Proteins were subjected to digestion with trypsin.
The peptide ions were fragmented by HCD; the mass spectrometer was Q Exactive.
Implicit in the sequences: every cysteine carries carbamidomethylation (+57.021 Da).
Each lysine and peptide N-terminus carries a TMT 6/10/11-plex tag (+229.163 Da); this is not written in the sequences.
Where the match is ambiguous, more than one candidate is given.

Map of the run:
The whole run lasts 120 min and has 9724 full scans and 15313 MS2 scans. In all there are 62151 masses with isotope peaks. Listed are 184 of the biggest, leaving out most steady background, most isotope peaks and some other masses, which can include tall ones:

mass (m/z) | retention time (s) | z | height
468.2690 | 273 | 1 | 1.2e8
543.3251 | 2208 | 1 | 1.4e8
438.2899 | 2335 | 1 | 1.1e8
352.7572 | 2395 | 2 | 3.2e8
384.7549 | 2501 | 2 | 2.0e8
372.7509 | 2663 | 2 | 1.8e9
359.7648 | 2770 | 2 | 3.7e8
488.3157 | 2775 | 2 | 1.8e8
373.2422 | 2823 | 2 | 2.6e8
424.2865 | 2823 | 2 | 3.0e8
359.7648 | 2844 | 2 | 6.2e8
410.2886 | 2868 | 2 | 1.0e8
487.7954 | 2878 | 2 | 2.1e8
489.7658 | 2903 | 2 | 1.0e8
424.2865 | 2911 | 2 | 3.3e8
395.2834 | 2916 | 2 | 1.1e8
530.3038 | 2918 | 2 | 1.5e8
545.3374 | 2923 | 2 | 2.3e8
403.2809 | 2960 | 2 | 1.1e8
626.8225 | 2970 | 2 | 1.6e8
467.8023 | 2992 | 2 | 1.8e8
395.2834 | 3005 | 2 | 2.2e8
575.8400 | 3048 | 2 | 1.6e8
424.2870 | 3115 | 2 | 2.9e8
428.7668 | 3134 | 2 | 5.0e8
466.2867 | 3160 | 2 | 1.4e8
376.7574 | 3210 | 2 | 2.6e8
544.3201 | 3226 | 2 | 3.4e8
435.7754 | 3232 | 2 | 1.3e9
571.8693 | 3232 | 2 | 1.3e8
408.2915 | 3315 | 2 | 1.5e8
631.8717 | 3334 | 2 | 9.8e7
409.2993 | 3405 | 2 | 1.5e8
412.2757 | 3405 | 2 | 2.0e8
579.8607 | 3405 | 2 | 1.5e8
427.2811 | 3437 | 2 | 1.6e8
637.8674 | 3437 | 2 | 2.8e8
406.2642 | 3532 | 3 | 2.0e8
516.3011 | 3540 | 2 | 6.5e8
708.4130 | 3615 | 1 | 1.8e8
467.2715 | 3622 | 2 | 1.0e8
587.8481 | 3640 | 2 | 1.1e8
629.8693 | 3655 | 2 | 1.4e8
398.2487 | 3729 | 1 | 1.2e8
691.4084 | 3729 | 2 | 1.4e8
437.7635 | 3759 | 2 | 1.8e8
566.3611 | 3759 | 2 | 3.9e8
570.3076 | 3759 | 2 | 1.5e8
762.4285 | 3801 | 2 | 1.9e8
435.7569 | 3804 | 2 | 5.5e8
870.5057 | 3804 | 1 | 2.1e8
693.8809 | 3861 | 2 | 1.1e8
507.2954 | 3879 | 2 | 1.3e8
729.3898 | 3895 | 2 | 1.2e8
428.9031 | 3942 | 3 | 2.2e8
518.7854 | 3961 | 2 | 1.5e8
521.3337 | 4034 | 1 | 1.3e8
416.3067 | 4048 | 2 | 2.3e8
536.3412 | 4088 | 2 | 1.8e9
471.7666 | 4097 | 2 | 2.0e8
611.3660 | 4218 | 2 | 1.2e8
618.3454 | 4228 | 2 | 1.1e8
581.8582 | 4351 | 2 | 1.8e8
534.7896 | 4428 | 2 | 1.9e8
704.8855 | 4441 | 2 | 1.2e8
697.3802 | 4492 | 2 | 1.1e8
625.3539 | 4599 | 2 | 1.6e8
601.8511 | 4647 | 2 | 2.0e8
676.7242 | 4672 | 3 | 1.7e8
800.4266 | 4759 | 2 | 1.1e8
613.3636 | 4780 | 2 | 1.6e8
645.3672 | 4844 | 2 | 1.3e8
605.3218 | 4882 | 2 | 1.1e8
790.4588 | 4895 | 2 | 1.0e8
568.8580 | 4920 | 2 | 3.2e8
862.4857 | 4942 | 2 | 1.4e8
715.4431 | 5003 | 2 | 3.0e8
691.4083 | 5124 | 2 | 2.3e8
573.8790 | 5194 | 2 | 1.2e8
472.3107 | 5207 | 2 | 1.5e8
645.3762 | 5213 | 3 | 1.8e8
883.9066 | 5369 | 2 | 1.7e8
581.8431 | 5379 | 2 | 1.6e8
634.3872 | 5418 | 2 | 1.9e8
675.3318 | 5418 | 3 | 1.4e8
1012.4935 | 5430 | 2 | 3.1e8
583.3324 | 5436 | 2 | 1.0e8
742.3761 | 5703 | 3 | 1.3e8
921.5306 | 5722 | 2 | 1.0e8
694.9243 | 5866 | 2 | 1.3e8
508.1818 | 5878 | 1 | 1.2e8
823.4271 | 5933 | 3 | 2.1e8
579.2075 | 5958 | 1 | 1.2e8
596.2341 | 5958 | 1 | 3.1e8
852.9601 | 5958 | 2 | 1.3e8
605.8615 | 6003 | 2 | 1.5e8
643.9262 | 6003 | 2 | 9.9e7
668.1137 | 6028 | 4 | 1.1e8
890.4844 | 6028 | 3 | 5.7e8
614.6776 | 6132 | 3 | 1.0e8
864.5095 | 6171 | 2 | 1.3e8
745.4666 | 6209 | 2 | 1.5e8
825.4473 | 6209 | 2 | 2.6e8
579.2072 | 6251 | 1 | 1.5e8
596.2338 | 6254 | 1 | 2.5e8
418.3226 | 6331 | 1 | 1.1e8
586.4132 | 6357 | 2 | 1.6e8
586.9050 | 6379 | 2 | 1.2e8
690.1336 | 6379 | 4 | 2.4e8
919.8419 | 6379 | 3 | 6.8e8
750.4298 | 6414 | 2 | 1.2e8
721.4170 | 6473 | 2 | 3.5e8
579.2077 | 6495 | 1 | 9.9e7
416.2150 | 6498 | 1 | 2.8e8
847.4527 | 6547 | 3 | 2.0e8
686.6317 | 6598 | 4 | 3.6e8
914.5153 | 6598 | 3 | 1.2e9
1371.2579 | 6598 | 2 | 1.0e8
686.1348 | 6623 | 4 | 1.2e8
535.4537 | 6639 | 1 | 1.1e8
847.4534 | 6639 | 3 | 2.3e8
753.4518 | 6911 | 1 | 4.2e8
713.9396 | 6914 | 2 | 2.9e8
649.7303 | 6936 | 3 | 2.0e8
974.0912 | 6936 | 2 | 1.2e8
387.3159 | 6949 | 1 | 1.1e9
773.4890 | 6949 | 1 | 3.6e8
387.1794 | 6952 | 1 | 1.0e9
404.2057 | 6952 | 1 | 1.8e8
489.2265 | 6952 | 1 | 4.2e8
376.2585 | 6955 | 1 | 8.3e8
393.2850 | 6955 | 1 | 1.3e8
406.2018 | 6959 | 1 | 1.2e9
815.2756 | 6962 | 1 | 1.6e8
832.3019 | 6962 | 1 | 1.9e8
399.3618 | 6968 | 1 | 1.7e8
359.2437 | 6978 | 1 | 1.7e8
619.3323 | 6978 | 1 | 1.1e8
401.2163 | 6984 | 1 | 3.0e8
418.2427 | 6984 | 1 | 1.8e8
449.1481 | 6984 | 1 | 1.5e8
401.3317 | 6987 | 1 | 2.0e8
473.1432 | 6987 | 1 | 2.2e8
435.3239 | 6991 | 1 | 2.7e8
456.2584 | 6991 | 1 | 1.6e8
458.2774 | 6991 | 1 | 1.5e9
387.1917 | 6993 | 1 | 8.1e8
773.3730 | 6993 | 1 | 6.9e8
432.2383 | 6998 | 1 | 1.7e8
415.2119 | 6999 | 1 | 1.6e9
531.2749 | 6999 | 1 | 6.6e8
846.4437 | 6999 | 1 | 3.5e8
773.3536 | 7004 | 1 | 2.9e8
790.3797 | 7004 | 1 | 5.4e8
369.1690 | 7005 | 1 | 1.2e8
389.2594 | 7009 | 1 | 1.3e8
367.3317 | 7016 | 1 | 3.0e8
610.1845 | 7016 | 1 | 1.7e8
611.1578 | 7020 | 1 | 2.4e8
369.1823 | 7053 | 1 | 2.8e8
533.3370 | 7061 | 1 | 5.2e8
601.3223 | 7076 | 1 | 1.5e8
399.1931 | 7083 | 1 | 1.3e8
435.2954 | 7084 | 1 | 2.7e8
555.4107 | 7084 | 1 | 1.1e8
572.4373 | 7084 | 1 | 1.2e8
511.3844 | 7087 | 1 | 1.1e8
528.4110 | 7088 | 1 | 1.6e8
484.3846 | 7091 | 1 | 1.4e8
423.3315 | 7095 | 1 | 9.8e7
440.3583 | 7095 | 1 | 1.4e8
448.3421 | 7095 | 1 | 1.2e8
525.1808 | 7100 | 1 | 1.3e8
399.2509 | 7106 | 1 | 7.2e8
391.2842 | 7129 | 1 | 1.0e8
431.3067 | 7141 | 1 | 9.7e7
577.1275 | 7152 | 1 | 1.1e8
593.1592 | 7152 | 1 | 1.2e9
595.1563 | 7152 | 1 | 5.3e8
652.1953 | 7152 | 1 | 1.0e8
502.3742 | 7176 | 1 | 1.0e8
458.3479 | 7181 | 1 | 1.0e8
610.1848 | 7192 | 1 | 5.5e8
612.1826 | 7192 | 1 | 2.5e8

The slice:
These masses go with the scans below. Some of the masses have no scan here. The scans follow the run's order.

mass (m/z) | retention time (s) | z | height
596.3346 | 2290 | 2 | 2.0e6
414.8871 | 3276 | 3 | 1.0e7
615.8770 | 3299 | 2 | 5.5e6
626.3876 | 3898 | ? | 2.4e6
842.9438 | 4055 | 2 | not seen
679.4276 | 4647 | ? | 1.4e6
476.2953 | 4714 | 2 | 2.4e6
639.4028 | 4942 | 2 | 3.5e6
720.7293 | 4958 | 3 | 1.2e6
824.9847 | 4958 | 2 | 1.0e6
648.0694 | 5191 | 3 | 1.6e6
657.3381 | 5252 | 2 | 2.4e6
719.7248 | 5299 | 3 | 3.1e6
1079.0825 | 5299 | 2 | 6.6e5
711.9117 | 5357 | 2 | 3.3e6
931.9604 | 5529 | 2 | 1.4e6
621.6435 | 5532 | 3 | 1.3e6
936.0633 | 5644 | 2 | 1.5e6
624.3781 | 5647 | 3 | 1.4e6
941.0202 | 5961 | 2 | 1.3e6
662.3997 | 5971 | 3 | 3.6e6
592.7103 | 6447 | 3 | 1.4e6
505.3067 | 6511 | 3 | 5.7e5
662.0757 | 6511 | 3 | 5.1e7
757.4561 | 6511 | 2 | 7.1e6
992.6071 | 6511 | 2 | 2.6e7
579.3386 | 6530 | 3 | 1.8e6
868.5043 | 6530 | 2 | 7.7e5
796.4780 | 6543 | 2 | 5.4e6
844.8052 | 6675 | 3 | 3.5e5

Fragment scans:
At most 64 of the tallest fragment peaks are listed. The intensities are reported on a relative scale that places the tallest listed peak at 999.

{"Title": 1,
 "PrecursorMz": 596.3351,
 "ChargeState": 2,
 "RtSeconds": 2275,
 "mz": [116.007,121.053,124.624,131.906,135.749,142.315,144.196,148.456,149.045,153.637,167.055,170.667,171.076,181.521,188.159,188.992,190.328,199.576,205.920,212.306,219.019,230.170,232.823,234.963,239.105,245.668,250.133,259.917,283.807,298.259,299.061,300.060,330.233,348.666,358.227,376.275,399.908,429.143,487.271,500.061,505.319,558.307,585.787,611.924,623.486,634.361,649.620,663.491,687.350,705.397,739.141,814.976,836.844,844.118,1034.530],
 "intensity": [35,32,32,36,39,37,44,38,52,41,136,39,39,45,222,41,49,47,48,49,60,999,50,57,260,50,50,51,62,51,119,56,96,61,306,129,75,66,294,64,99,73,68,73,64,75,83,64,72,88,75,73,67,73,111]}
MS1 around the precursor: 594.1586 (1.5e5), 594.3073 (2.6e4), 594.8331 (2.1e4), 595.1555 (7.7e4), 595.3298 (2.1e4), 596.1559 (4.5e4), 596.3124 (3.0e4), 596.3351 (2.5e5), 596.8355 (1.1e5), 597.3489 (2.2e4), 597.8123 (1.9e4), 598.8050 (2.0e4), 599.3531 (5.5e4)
Putative IDs:
1. DAAAEEK 0.30
Fragment ions: 230.170 -> tag ion, 376.275 -> y1, 487.271 -> b3, 505.319 -> y2, 558.307 -> b4, 634.361 -> y3, 687.350 -> b5, 705.397 -> y4

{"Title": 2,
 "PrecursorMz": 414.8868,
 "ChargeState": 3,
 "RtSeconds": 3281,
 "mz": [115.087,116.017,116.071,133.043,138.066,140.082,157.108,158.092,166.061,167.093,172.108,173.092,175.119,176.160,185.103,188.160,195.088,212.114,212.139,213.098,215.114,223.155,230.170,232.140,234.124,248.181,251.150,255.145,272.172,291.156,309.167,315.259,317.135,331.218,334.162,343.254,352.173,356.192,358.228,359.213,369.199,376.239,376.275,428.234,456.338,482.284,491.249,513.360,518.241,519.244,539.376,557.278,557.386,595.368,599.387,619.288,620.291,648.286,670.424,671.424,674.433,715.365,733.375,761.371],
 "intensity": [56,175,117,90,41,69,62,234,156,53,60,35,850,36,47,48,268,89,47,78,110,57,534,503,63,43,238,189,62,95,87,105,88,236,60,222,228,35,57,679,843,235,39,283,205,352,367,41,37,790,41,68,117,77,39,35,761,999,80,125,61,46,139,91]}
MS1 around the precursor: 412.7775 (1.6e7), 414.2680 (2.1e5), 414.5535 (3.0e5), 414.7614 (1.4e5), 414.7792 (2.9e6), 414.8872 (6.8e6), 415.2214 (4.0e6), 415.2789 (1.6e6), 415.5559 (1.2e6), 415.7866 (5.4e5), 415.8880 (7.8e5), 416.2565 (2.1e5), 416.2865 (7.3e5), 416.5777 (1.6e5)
Putative IDs:
1. ECELIHGR 0.65
2. EECLLHGR 0.35
Fragment ions under the best match: 133.043 -> imm(C(cam)), 157.108 -> y1-H2O, 158.092 -> y1-NH3, 167.093 -> internal HG-CO, 175.119 -> y1, 185.103 -> y3++, 195.088 -> internal HG, 215.114 -> y2-NH3, 223.155 -> internal IH-CO, 230.170 -> tag ion, 232.140 -> y2, 251.150 -> internal IH, 331.218 -> a1, 352.173 -> y3-NH3, 359.213 -> b1, 369.199 -> y3, 482.284 -> y4, 491.249 -> a2, 519.244 -> b2, 595.368 -> y5, 620.291 -> a3, 648.286 -> b3, 733.375 -> a4, 761.371 -> b4

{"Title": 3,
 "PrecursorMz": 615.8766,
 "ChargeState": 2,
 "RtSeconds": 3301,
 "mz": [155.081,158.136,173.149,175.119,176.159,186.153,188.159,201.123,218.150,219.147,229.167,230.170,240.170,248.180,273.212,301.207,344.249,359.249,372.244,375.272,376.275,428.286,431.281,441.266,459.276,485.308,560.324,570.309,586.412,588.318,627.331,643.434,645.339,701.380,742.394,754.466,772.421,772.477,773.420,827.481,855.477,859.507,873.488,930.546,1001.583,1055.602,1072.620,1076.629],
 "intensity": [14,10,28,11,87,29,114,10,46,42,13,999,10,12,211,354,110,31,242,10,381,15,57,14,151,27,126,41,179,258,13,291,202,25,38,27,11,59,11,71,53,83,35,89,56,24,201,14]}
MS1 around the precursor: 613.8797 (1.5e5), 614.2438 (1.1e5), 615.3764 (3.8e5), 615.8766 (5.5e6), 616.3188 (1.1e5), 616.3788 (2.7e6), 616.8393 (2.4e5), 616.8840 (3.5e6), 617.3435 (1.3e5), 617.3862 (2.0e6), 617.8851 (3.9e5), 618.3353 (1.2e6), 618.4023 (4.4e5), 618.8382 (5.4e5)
Putative IDs:
1. AASEGPLK 0.99
Fragment ions: 155.081 -> internal GP, 230.170 -> tag ion, 273.212 -> a1, 301.207 -> b1, 344.249 -> a2, 359.249 -> y1-NH3, 372.244 -> b2, 376.275 -> y1, 431.281 -> a3, 441.266 -> b3-H2O, 459.276 -> b3, 560.324 -> a4, 570.309 -> b4-H2O, 586.412 -> y3, 588.318 -> b4, 627.331 -> b5-H2O, 643.434 -> y4, 645.339 -> b5, 742.394 -> b6, 754.466 -> y5-H2O, 772.477 -> y5, 827.481 -> a7, 855.477 -> b7, 859.507 -> y6, 930.546 -> y7

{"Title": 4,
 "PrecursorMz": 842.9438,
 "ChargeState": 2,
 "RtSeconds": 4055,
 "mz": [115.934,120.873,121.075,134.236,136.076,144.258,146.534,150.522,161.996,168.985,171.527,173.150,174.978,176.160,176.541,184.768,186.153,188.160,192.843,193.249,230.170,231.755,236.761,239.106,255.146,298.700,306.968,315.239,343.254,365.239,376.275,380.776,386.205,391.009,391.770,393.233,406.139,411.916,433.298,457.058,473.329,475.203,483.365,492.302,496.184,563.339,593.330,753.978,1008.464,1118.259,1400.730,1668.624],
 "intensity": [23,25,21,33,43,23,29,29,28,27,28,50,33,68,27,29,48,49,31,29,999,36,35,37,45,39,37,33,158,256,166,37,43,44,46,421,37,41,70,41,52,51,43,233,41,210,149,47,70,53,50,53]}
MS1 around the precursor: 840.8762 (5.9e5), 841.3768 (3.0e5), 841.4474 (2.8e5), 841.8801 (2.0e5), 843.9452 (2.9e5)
Putative IDs:
1. YVAIGNEDCGK at M+1 0.99
Fragment ions: 136.076 -> imm(Y), 230.170 -> tag ion, 365.239 -> a1, 376.275 -> y1, 393.233 -> b1, 433.298 -> y2, 492.302 -> b2, 563.339 -> b3, 593.330 -> y3, 1008.464 -> y7

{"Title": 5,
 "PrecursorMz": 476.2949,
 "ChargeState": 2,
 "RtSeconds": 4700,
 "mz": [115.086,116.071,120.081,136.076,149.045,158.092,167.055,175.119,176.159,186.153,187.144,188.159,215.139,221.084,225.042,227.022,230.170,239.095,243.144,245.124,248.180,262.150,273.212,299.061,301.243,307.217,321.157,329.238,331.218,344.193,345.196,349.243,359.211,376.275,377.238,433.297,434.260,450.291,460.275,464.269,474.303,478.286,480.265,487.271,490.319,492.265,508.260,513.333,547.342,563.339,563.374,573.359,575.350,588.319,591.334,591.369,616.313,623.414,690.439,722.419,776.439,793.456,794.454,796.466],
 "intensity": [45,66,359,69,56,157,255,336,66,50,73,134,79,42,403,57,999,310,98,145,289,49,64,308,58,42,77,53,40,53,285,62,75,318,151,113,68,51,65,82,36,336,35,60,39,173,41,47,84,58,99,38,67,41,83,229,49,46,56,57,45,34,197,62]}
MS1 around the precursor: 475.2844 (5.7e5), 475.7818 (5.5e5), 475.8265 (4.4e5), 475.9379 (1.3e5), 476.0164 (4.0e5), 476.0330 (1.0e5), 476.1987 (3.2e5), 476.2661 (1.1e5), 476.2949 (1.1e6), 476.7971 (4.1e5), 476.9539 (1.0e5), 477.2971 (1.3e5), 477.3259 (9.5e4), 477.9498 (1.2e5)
Putative IDs: no confident match

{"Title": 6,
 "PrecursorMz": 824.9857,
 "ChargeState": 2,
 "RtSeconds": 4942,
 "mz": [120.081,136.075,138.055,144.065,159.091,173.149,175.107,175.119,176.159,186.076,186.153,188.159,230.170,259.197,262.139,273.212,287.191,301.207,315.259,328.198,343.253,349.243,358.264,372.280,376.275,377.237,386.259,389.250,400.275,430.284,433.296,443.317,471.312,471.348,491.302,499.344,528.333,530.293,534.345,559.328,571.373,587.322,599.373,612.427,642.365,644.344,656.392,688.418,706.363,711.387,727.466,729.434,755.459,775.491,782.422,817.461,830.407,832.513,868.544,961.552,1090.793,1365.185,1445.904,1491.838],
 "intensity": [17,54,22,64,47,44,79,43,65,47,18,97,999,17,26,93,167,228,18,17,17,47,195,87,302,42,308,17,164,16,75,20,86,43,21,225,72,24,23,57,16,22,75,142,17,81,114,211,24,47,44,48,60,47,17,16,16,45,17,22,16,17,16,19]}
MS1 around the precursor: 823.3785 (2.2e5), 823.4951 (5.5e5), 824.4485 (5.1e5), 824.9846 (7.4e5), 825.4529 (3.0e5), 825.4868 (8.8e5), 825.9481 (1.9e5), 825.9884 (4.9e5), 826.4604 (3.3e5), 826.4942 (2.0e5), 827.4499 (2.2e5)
Putative IDs:
1. GVILYGEPGTGK 0.99
Fragment ions: 136.075 -> imm(Y), 230.170 -> tag ion, 259.197 -> a1, 287.191 -> b1, 358.264 -> a2, 376.275 -> y1, 386.259 -> b2, 433.296 -> y2, 471.348 -> a3, 499.344 -> b3, 534.345 -> y3, 612.427 -> b4, 688.418 -> y5, 775.491 -> b5, 817.461 -> y6, 832.513 -> b6, 961.552 -> b7

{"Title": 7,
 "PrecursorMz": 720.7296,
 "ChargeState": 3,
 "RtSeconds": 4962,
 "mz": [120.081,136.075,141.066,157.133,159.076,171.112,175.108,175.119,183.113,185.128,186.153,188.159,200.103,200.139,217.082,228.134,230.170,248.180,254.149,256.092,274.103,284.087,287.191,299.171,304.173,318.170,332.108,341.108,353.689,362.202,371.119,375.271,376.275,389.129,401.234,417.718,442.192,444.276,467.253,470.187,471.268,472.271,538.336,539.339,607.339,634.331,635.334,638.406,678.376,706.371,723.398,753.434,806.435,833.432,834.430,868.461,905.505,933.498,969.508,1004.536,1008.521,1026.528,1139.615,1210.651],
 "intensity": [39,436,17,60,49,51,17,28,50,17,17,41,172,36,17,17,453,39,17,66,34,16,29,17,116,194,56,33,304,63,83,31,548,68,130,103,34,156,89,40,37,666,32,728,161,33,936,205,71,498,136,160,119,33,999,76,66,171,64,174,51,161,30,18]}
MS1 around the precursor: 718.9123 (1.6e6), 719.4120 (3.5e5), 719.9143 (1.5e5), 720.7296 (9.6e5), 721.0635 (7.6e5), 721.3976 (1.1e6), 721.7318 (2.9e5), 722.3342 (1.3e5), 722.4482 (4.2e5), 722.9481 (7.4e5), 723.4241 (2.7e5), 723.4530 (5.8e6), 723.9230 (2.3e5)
Putative IDs:
1. GNAYAQIAIGTDDVYK at M+3 0.99
Fragment ions: 136.075 -> imm(Y), 141.066 -> internal GT-H2O, 157.133 -> internal IA-CO, 159.076 -> internal GT, 171.112 -> internal IG, 185.128 -> internal IA, 200.103 -> internal AQ, 217.082 -> internal TD, 230.170 -> tag ion, 256.092 -> internal GTD-H2O, 274.103 -> internal GTD, 287.191 -> b1, 332.108 -> internal TDD, 376.275 -> y1, 389.129 -> internal GTDD, 401.234 -> b2, 444.276 -> a3, 472.271 -> b3, 539.339 -> y2, 607.339 -> a4, 635.334 -> b4, 638.406 -> y3, 678.376 -> a5, 706.371 -> b5, 753.434 -> y4, 806.435 -> a6, 834.430 -> b6, 868.461 -> y5, 969.508 -> y6, 1008.521 -> y7-H2O, 1026.528 -> y7, 1139.615 -> y8, 1210.651 -> y9

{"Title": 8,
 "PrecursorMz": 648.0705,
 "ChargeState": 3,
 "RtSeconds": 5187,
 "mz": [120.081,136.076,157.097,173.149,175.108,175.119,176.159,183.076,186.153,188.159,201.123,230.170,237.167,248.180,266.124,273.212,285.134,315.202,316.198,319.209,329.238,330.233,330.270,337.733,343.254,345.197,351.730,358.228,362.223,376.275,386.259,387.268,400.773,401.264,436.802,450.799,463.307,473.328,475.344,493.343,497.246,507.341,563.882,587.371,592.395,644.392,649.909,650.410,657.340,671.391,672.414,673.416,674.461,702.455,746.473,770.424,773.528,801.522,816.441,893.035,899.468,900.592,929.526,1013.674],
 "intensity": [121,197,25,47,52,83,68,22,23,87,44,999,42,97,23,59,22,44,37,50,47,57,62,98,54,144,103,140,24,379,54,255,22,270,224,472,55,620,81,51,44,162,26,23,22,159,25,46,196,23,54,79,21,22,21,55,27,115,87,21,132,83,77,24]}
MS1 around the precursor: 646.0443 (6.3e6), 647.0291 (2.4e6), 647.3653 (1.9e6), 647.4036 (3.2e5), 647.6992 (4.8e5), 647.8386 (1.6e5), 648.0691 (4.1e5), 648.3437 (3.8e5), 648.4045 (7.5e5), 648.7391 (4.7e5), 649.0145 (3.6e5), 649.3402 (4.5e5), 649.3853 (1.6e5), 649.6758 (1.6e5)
Putative IDs:
1. DKVIVLGDGNPK 0.85
2. DKVVILGDGNPK 0.15
Fragment ions under the best match: 230.170 -> tag ion, 237.167 -> y2++, 345.197 -> b1, 351.730 -> b2++, 376.275 -> y1, 401.264 -> b3++, 473.328 -> y2, 507.341 -> b5++, 563.882 -> b6++, 587.371 -> y3, 592.395 -> b7++, 644.392 -> y4, 649.909 -> b8++, 674.461 -> a2, 702.455 -> b2, 773.528 -> a3, 801.522 -> b3, 816.441 -> y6, 929.526 -> y7, 1013.674 -> b5

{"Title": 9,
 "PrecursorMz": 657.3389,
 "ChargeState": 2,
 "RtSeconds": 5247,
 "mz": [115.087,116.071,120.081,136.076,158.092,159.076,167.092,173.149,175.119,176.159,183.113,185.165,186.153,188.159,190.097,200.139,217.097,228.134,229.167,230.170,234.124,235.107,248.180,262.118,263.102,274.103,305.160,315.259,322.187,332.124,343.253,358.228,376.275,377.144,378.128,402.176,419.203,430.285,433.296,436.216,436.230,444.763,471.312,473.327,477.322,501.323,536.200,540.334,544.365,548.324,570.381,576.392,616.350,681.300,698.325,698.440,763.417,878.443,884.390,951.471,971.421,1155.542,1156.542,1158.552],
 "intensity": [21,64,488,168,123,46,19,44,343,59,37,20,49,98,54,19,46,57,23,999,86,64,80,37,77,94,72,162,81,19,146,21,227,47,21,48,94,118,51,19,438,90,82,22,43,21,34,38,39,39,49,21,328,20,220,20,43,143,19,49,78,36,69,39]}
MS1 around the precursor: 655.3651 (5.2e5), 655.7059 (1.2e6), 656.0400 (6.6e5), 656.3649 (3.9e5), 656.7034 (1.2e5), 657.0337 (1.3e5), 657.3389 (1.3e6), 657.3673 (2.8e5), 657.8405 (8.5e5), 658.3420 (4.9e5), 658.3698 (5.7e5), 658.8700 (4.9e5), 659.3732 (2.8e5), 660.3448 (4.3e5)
Putative IDs:
1. ISADFDNFR 0.99
Fragment ions: 120.081 -> imm(F), 158.092 -> y1-NH3, 159.076 -> internal SA, 175.119 -> y1, 230.170 -> tag ion, 234.124 -> internal NF-CO, 235.107 -> internal DF-CO, 262.118 -> internal NF, 263.102 -> internal DF, 274.103 -> internal SAD, 305.160 -> y2-NH3, 315.259 -> a1, 322.187 -> y2, 343.253 -> b1, 377.144 -> internal FDN, 378.128 -> internal DFD, 419.203 -> y3-NH3, 430.285 -> b2, 436.230 -> y3, 473.327 -> a3, 501.323 -> b3, 616.350 -> b4, 681.300 -> y5-NH3, 698.325 -> y5, 763.417 -> b5, 878.443 -> b6, 884.390 -> y7, 971.421 -> y8

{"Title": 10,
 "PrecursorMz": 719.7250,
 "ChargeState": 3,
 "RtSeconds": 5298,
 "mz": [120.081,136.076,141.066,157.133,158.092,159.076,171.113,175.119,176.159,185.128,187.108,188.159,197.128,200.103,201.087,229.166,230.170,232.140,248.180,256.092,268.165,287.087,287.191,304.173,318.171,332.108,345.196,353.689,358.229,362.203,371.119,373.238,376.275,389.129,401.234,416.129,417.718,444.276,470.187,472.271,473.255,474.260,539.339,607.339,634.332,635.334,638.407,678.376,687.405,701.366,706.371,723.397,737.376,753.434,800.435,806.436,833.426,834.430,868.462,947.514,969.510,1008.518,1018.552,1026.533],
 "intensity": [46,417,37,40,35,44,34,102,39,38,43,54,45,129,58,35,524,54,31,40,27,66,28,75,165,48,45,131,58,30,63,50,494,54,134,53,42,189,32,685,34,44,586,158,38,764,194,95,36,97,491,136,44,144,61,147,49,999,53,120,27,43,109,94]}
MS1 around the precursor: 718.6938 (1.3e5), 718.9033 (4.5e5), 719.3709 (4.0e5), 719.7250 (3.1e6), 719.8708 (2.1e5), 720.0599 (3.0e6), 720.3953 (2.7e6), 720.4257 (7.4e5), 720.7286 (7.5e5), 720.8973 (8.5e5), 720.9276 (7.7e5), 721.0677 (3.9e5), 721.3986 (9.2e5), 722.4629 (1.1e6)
Putative IDs:
1. GNAYAQIAIGTDDVYK 0.99
Fragment ions: 136.076 -> imm(Y), 141.066 -> internal GT-H2O, 157.133 -> internal IA-CO, 159.076 -> internal GT, 171.113 -> internal IG, 185.128 -> internal IA, 200.103 -> internal AQ, 230.170 -> tag ion, 287.191 -> b1, 332.108 -> internal TDD, 373.238 -> a2, 376.275 -> y1, 389.129 -> internal GTDD, 401.234 -> b2, 444.276 -> a3, 472.271 -> b3, 539.339 -> y2, 607.339 -> a4, 635.334 -> b4, 638.407 -> y3, 678.376 -> a5, 706.371 -> b5, 753.434 -> y4, 806.436 -> a6, 834.430 -> b6, 868.462 -> y5, 947.514 -> b7, 969.510 -> y6, 1008.518 -> y7-H2O, 1018.552 -> b8, 1026.533 -> y7

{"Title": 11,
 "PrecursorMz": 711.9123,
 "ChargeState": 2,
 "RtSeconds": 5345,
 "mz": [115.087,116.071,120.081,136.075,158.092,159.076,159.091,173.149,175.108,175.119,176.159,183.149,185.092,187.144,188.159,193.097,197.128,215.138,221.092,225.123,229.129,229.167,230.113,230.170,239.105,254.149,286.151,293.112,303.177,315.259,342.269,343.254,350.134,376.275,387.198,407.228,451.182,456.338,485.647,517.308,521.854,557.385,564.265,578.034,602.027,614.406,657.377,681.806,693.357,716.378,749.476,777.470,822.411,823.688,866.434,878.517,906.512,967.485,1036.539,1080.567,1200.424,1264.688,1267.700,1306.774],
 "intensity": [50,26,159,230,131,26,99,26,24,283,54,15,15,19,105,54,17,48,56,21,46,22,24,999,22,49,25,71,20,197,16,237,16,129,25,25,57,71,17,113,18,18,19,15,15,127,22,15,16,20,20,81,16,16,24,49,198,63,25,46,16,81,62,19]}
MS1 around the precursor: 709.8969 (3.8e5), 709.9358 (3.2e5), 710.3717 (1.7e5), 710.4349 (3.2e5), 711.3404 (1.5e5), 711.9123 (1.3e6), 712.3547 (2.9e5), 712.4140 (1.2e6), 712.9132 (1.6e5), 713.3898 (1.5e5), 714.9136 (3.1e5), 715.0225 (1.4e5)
Putative IDs:
1. ILTGYEITGAR 0.99
Fragment ions: 136.075 -> imm(Y), 158.092 -> y1-NH3, 159.076 -> internal TG, 175.119 -> y1, 187.144 -> internal LT-CO, 193.097 -> internal GY-CO, 197.128 -> internal LT-H2O, 215.138 -> internal LT, 221.092 -> internal GY, 229.129 -> y2-NH3, 230.113 -> internal TGA, 230.170 -> tag ion, 286.151 -> y3-NH3, 293.112 -> internal YE, 303.177 -> y3, 315.259 -> a1, 343.254 -> b1, 350.134 -> internal GYE, 387.198 -> y4-NH3, 451.182 -> internal TGYE, 456.338 -> b2, 517.308 -> y5, 557.385 -> b3, 614.406 -> b4, 749.476 -> a5, 777.470 -> b5, 866.434 -> y8, 878.517 -> a6, 906.512 -> b6, 967.485 -> y9, 1080.567 -> y10

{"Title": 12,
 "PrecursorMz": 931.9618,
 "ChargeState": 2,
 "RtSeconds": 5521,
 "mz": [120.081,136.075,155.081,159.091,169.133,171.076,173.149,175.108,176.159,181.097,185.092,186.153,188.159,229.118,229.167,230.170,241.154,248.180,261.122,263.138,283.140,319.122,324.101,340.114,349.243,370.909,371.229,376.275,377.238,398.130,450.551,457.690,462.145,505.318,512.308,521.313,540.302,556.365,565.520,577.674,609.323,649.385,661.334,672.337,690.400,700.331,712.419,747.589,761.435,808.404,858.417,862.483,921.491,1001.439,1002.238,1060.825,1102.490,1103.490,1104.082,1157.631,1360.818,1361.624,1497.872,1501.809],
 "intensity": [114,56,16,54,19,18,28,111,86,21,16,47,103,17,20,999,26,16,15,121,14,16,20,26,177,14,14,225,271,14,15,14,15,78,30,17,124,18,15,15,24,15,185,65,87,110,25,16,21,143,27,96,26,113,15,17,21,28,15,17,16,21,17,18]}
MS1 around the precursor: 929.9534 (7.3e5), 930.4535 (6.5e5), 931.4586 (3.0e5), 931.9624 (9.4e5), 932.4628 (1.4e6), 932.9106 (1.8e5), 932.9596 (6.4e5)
Putative IDs:
1. FYCWDTAGQEK 0.99
Fragment ions: 120.081 -> imm(F), 136.075 -> imm(Y), 159.091 -> imm(W), 230.170 -> tag ion, 349.243 -> a1, 376.275 -> y1, 377.238 -> b1, 462.145 -> internal CWD, 505.318 -> y2, 512.308 -> a2, 540.302 -> b2, 672.337 -> a3, 690.400 -> y4, 700.331 -> b3, 761.435 -> y5, 862.483 -> y6, 1001.439 -> b5, 1102.490 -> b6, 1103.490 -> b6 isotope

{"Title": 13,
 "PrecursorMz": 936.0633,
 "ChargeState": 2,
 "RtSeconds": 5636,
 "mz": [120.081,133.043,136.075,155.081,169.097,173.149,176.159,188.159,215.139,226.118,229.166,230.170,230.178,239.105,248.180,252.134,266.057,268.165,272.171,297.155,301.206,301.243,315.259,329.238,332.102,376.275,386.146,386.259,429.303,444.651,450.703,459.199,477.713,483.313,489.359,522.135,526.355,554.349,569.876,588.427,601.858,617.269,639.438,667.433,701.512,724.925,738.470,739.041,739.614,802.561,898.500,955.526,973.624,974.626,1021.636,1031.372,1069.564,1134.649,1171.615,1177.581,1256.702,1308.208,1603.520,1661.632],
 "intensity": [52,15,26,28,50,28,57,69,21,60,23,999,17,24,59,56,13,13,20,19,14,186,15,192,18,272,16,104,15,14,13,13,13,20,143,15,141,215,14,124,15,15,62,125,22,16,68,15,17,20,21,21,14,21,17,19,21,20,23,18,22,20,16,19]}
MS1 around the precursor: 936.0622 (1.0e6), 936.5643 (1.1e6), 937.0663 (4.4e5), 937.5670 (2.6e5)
Putative IDs:
1. VGPALACGNTIVLK 0.99
Fragment ions: 133.043 -> imm(C(cam)), 155.081 -> internal GP, 169.097 -> internal PA, 215.139 -> internal TI, 226.118 -> internal GPA, 230.170 -> tag ion, 301.243 -> a1, 329.238 -> b1, 332.102 -> internal CGN, 376.275 -> y1, 386.259 -> b2, 483.313 -> b3, 489.359 -> y2, 526.355 -> a4, 554.349 -> b4, 588.427 -> y3, 639.438 -> a5, 667.433 -> b5, 701.512 -> y4, 738.470 -> b6, 802.561 -> y5, 898.500 -> b7, 955.526 -> b8, 973.624 -> y7, 1069.564 -> b9

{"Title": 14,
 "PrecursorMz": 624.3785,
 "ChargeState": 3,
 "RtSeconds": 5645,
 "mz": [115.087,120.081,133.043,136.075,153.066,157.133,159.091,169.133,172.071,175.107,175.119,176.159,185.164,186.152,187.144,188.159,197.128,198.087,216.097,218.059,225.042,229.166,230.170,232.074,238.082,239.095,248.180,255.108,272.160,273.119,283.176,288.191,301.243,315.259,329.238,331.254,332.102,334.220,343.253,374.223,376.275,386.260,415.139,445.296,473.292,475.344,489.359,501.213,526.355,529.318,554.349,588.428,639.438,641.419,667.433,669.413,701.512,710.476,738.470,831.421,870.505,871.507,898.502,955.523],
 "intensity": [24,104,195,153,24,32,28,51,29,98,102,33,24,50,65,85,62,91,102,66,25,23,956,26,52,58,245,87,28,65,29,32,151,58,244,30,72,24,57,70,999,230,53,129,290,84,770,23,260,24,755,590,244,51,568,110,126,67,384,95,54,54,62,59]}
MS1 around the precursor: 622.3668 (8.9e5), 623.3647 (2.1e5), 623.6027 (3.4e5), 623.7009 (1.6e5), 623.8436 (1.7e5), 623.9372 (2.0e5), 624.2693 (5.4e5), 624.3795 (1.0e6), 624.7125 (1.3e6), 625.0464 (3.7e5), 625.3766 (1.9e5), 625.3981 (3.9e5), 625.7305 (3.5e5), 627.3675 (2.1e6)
Same neutral mass as scan 13, at another charge and at about the same time. Shared peaks include that scan's b5, b6, b7, b8, y1, y2, y3 and y4.
Putative IDs:
1. VGPALACGNTIVLK 0.99
Fragment ions: 133.043 -> imm(C(cam)), 172.071 -> internal GN, 198.087 -> internal NT-H2O, 216.097 -> internal NT, 218.059 -> internal CG, 230.170 -> tag ion, 232.074 -> internal AC, 255.108 -> internal GNT-H2O, 273.119 -> internal GNT, 301.243 -> a1, 329.238 -> b1, 332.102 -> internal CGN, 376.275 -> y1, 386.260 -> b2, 489.359 -> y2, 526.355 -> a4, 554.349 -> b4, 588.428 -> y3, 639.438 -> a5, 667.433 -> b5, 701.512 -> y4, 710.476 -> a6, 738.470 -> b6, 870.505 -> a7, 871.507 -> a7 isotope, 898.502 -> b7, 955.523 -> b8

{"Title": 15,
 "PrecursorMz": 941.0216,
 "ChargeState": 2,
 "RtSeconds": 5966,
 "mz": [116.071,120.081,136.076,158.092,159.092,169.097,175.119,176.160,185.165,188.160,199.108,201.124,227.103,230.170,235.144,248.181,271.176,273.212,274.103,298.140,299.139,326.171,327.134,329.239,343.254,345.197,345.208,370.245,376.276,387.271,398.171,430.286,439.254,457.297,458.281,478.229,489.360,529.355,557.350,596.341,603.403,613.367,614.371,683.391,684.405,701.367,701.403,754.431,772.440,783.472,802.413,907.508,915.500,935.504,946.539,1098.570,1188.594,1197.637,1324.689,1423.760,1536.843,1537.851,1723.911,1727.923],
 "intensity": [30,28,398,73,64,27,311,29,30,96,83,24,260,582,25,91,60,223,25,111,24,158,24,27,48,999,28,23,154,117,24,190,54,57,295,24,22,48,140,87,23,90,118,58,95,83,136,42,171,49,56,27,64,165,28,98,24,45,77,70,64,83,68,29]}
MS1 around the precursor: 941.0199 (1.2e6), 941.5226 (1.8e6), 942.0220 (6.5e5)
Putative IDs:
1. DIVGSAYYVAPEVLR 0.99
Fragment ions: 136.076 -> imm(Y), 158.092 -> y1-NH3, 169.097 -> internal AP, 175.119 -> y1, 199.108 -> internal PE-CO, 227.103 -> internal PE, 230.170 -> tag ion, 271.176 -> y2-NH3, 298.140 -> internal APE, 299.139 -> internal YY-CO, 326.171 -> internal PEV, 327.134 -> internal YY, 345.197 -> b1, 370.245 -> y3-NH3, 387.271 -> y3, 398.171 -> internal AYY, 430.286 -> a2, 439.254 -> internal PEVL, 458.281 -> b2, 529.355 -> a3, 557.350 -> b3, 596.341 -> y5-NH3, 613.367 -> y5, 614.371 -> b4, 683.391 -> b5-H2O, 684.405 -> y6, 701.403 -> b5, 754.431 -> b6-H2O, 772.440 -> b6, 783.472 -> y7, 907.508 -> a7, 935.504 -> b7, 946.539 -> y8, 1098.570 -> b8, 1197.637 -> b9, 1324.689 -> y12, 1423.760 -> y13, 1536.843 -> y14, 1537.851 -> y14 isotope

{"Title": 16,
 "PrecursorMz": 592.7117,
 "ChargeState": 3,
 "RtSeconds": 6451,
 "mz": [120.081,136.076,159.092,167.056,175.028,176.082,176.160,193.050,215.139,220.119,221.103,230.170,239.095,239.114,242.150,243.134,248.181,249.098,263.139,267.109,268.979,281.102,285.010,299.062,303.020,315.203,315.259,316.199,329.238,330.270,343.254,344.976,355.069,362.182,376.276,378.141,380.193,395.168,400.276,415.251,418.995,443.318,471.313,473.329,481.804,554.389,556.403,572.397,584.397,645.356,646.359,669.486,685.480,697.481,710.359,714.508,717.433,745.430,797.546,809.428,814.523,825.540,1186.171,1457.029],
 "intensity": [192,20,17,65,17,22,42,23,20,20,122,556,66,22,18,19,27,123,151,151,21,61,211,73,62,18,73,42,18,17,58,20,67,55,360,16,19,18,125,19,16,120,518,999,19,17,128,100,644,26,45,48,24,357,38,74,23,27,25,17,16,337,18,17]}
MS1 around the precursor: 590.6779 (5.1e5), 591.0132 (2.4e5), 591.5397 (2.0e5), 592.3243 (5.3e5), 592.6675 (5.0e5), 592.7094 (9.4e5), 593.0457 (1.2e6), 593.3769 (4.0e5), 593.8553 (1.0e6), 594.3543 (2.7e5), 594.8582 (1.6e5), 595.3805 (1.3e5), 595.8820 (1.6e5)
Putative IDs:
1. LGALLQHEVLPK 0.90
2. LGALLQHELVPK 0.10
Fragment ions under the best match: 230.170 -> tag ion, 239.114 -> internal HE-CO, 242.150 -> internal LQ, 249.098 -> internal HE-H2O, 267.109 -> internal HE, 315.259 -> a1, 343.254 -> b1, 376.276 -> y1, 395.168 -> internal QHE, 400.276 -> b2, 443.318 -> a3, 471.313 -> b3, 473.329 -> y2, 481.804 -> b7++, 556.403 -> a4, 584.397 -> b4, 669.486 -> a5, 685.480 -> y4, 697.481 -> b5, 717.433 -> y11++, 797.546 -> a6, 814.523 -> y5, 825.540 -> b6

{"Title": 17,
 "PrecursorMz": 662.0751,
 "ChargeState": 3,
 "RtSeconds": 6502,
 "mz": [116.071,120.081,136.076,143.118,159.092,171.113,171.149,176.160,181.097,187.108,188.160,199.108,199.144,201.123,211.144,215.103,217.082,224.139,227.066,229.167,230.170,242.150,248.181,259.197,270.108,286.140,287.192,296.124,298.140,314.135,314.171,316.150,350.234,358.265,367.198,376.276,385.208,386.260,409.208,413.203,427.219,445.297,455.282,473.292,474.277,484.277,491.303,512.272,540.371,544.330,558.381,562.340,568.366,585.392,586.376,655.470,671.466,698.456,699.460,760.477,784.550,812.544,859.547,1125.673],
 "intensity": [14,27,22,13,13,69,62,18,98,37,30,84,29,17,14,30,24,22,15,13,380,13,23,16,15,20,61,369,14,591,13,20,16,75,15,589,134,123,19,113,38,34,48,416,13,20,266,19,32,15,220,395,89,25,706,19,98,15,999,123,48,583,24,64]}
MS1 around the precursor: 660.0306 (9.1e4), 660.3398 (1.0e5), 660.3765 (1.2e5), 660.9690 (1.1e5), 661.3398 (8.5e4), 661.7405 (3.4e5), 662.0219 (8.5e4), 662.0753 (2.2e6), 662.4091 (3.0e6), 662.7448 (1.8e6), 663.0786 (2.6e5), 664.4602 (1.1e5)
Putative IDs:
1. GVSLLLPTDVVVADK 0.99
Fragment ions: 143.118 -> internal VA-CO, 171.113 -> internal VA, 171.149 -> internal VV-CO, 181.097 -> internal PT-H2O, 187.108 -> internal VS, 199.108 -> internal PT, 199.144 -> internal VV, 201.123 -> internal SL, 211.144 -> internal LP, 215.103 -> internal DV, 217.082 -> internal TD, 230.170 -> tag ion, 259.197 -> a1, 286.140 -> internal VAD, 287.192 -> b1, 296.124 -> internal PTD-H2O, 298.140 -> internal TDV-H2O, 314.135 -> internal PTD, 314.171 -> internal DVV, 316.150 -> internal TDV, 358.265 -> a2, 376.276 -> y1, 385.208 -> internal VVAD, 386.260 -> b2, 413.203 -> internal PTDV, 427.219 -> internal LPTD, 445.297 -> a3, 455.282 -> b3-H2O, 473.292 -> b3, 474.277 -> y2-NH3, 491.303 -> y2, 512.272 -> internal PTDVV, 544.330 -> y3-H2O, 558.381 -> a4, 562.340 -> y3, 568.366 -> b4-H2O, 586.376 -> b4, 671.466 -> a5, 699.460 -> b5, 760.477 -> y5, 784.550 -> a6, 812.544 -> b6, 859.547 -> y6, 1125.673 -> b9

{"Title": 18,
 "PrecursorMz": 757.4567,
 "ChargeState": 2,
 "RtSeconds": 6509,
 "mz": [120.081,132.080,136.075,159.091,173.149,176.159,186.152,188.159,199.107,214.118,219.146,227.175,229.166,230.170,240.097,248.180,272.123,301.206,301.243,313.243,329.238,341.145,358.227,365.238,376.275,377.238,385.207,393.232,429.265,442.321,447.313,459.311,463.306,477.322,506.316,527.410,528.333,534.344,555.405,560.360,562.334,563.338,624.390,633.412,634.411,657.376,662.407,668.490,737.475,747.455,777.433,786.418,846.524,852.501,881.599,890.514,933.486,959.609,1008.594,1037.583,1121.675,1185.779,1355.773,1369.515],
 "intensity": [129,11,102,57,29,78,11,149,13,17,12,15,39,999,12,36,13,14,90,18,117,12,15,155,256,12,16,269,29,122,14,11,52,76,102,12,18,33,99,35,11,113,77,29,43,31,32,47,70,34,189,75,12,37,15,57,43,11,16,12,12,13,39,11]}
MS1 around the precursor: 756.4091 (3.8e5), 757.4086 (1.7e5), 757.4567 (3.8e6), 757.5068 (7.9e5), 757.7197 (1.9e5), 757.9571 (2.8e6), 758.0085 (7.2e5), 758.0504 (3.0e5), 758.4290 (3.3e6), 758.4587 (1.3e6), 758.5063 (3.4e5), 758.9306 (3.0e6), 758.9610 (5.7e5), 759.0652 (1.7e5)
Putative IDs:
1. YLGVDLFTK 0.99
Fragment ions: 120.081 -> imm(F), 136.075 -> imm(Y), 230.170 -> tag ion, 272.123 -> internal GVD, 365.238 -> a1, 376.275 -> y1, 385.207 -> internal LGVD, 393.232 -> b1, 459.311 -> y2-H2O, 477.322 -> y2, 506.316 -> b2, 563.338 -> b3, 624.390 -> y3, 634.411 -> a4, 662.407 -> b4, 737.475 -> y4, 777.433 -> b5, 852.501 -> y5, 890.514 -> b6, 1008.594 -> y7, 1037.583 -> b7, 1121.675 -> y8

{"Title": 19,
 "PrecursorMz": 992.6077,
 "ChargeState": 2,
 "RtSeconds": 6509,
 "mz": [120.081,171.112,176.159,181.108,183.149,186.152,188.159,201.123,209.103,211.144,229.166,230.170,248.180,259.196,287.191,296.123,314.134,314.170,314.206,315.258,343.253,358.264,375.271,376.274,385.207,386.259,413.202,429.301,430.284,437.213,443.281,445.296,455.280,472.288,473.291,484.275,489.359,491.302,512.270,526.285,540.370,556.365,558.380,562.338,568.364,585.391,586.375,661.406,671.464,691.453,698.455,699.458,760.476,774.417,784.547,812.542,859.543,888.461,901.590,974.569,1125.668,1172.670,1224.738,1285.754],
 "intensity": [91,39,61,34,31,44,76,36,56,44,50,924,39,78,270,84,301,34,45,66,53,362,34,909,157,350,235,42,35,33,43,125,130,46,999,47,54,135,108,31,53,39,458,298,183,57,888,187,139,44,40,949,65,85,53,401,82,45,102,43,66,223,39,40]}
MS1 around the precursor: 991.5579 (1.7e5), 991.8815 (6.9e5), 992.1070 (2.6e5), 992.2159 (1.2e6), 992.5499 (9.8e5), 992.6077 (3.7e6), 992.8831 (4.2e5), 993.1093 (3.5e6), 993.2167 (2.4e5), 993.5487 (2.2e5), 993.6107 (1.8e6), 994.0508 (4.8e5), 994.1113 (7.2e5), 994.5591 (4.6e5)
Same neutral mass as scan 17, in a different charge state and at about the same time. Shared peaks include scan 17's b5, b6, b9, y1, y2, y3, y5 and y6.
Putative IDs:
1. GVSLLLPTDVVVADK 0.99
Fragment ions: 171.112 -> internal VA, 183.149 -> internal LP-CO, 201.123 -> internal SL, 211.144 -> internal LP, 230.170 -> tag ion, 259.196 -> a1, 287.191 -> b1, 296.123 -> internal PTD-H2O, 314.134 -> internal PTD, 314.170 -> internal DVV, 314.206 -> internal SLL, 358.264 -> a2, 376.274 -> y1, 385.207 -> internal VVAD, 386.259 -> b2, 413.202 -> internal PTDV, 445.296 -> a3, 455.280 -> b3-H2O, 473.291 -> b3, 491.302 -> y2, 512.270 -> internal PTDVV, 558.380 -> a4, 562.338 -> y3, 568.364 -> b4-H2O, 586.375 -> b4, 661.406 -> y4, 671.464 -> a5, 699.458 -> b5, 760.476 -> y5, 784.547 -> a6, 812.542 -> b6, 859.543 -> y6, 974.569 -> y7, 1125.668 -> b9, 1172.670 -> y9, 1224.738 -> b10, 1285.754 -> y10

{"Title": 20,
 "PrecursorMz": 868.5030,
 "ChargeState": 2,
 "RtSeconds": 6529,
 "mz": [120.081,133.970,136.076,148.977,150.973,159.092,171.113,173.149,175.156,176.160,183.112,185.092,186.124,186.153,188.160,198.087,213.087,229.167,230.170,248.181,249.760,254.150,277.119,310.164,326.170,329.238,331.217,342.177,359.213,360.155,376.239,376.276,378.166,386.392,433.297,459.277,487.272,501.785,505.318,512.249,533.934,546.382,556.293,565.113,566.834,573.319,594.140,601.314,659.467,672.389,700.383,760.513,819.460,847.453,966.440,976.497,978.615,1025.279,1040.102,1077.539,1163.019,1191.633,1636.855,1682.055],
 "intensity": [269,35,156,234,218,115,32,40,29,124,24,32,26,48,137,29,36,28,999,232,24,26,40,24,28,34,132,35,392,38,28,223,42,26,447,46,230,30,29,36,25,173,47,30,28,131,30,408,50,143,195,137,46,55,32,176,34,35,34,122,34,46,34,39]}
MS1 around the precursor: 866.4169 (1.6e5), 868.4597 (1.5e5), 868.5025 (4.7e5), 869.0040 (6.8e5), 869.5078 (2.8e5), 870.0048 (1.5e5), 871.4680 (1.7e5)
Putative IDs:
1. EQNVFETLIGK 0.99
Fragment ions: 120.081 -> imm(F), 171.113 -> internal IG, 230.170 -> tag ion, 277.119 -> internal FE, 331.217 -> a1, 342.177 -> internal QNV, 359.213 -> b1, 360.155 -> internal FET-H2O, 376.276 -> y1, 378.166 -> internal FET, 433.297 -> y2, 459.277 -> a2, 487.272 -> b2, 546.382 -> y3, 573.319 -> a3, 601.314 -> b3, 659.467 -> y4, 672.389 -> a4, 700.383 -> b4, 760.513 -> y5, 819.460 -> a5, 847.453 -> b5, 976.497 -> b6, 1077.539 -> b7

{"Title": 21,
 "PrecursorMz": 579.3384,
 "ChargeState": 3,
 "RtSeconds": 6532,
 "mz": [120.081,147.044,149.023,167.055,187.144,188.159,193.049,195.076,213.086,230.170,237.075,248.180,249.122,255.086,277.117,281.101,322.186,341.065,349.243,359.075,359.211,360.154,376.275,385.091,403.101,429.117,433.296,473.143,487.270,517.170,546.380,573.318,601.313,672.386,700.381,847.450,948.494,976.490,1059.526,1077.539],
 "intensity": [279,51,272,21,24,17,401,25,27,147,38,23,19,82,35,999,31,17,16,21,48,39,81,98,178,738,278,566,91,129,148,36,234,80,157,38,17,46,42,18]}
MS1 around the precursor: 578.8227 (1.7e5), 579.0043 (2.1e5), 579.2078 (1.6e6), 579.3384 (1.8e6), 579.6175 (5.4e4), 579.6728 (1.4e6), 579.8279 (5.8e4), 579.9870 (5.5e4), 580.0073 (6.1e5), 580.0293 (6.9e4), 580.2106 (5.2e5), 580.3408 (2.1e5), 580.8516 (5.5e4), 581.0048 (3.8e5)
The same neutral mass as scan 20, at another charge and at about the same time. Recurring here: that scan's b3, b4, b5, b6, b7, y1, y2 and y3.
Putative IDs:
1. EQNVFETLIGK 0.99
Fragment ions: 120.081 -> imm(F), 230.170 -> tag ion, 359.211 -> b1, 376.275 -> y1, 433.296 -> y2, 487.270 -> b2, 546.380 -> y3, 573.318 -> a3, 601.313 -> b3, 672.386 -> a4, 700.381 -> b4, 847.450 -> b5, 948.494 -> a6, 976.490 -> b6, 1059.526 -> b7-H2O, 1077.539 -> b7

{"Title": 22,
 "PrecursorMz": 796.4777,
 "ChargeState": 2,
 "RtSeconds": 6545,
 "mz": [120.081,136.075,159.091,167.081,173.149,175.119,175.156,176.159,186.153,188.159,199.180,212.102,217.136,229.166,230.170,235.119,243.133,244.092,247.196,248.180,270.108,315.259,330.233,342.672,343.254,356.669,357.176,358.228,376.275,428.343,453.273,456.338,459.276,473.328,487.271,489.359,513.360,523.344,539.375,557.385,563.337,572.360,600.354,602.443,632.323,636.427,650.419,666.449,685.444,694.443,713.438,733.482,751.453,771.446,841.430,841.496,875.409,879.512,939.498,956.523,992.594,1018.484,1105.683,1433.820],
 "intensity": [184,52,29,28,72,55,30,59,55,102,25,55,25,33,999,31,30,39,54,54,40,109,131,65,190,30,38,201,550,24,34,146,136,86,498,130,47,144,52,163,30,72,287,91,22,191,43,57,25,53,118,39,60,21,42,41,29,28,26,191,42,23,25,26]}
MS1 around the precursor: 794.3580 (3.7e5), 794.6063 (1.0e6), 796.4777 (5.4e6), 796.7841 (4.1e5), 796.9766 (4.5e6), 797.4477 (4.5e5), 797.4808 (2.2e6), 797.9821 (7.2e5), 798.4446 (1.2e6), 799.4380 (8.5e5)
Putative IDs:
1. QELIQDLFK 0.99
Fragment ions: 120.081 -> imm(F), 230.170 -> tag ion, 243.133 -> internal EL, 244.092 -> internal QD, 330.233 -> a1, 357.176 -> internal IQD, 358.228 -> b1, 376.275 -> y1, 459.276 -> a2, 487.271 -> b2, 523.344 -> y2, 572.360 -> a3, 600.354 -> b3, 636.427 -> y3, 685.444 -> a4, 713.438 -> b4, 751.453 -> y4, 841.496 -> b5, 879.512 -> y5, 939.498 -> b6-NH3, 956.523 -> b6, 992.594 -> y6, 1105.683 -> y7

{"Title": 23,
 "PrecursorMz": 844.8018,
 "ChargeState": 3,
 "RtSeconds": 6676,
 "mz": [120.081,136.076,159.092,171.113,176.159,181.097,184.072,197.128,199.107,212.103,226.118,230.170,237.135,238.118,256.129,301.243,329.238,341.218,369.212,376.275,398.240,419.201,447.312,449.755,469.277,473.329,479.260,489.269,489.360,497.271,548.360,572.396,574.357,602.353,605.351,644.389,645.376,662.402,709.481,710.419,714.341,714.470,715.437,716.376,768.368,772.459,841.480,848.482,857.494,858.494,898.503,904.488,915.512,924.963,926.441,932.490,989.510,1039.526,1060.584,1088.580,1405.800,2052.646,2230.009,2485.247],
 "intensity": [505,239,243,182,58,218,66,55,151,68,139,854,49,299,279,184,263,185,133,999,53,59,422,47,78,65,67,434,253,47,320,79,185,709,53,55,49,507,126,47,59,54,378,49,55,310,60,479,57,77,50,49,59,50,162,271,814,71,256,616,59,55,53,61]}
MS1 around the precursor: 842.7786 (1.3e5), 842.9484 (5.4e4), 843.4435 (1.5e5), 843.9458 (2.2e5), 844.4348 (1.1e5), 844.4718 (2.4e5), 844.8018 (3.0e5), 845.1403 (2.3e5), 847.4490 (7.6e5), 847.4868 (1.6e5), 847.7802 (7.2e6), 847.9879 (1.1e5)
Putative IDs:
1. VCLLGCGVPTGLGAVWNTAK at M+1 0.99
Fragment ions: 159.092 -> imm(W), 171.113 -> internal LG, 181.097 -> internal PT-H2O, 197.128 -> internal VP, 199.107 -> internal PT, 230.170 -> tag ion, 238.118 -> internal PTG-H2O, 256.129 -> internal PTG, 301.243 -> a1, 329.238 -> b1, 341.218 -> internal LGAV, 369.212 -> internal PTGL, 376.275 -> y1, 447.312 -> y2, 489.269 -> b2, 497.271 -> internal PTGLGA, 548.360 -> y3, 574.357 -> a3, 602.353 -> b3, 644.389 -> y4-H2O, 645.376 -> y4-NH3, 662.402 -> y4, 715.437 -> b4, 772.459 -> b5, 848.482 -> y5, 904.488 -> a6, 932.490 -> b6, 989.510 -> b7, 1060.584 -> a8, 1088.580 -> b8

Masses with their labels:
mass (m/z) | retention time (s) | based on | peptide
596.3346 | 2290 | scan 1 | DAAAEEK (only a guess)
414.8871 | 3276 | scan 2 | ECELIHGR (uncertain)
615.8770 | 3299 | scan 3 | AASEGPLK
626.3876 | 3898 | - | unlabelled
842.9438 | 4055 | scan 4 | YVAIGNEDCGK at M+1
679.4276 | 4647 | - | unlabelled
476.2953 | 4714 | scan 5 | unlabelled
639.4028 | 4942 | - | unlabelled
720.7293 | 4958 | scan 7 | GNAYAQIAIGTDDVYK at M+3
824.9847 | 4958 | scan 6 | GVILYGEPGTGK
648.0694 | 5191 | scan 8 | DKVIVLGDGNPK
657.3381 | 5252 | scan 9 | ISADFDNFR
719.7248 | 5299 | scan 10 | GNAYAQIAIGTDDVYK
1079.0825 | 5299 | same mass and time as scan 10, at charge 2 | GNAYAQIAIGTDDVYK
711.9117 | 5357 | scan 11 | ILTGYEITGAR
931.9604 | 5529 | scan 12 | FYCWDTAGQEK
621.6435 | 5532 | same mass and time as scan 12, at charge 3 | FYCWDTAGQEK
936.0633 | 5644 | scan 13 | VGPALACGNTIVLK
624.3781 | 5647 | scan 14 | VGPALACGNTIVLK
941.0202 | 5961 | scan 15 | DIVGSAYYVAPEVLR
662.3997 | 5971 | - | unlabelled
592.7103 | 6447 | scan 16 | LGALLQHEVLPK
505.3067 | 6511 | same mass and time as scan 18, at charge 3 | YLGVDLFTK
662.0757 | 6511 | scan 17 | GVSLLLPTDVVVADK
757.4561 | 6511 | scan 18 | YLGVDLFTK
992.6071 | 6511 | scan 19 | GVSLLLPTDVVVADK
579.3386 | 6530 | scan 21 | EQNVFETLIGK
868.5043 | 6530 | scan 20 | EQNVFETLIGK
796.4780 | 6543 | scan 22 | QELIQDLFK
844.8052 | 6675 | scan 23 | VCLLGCGVPTGLGAVWNTAK at M+1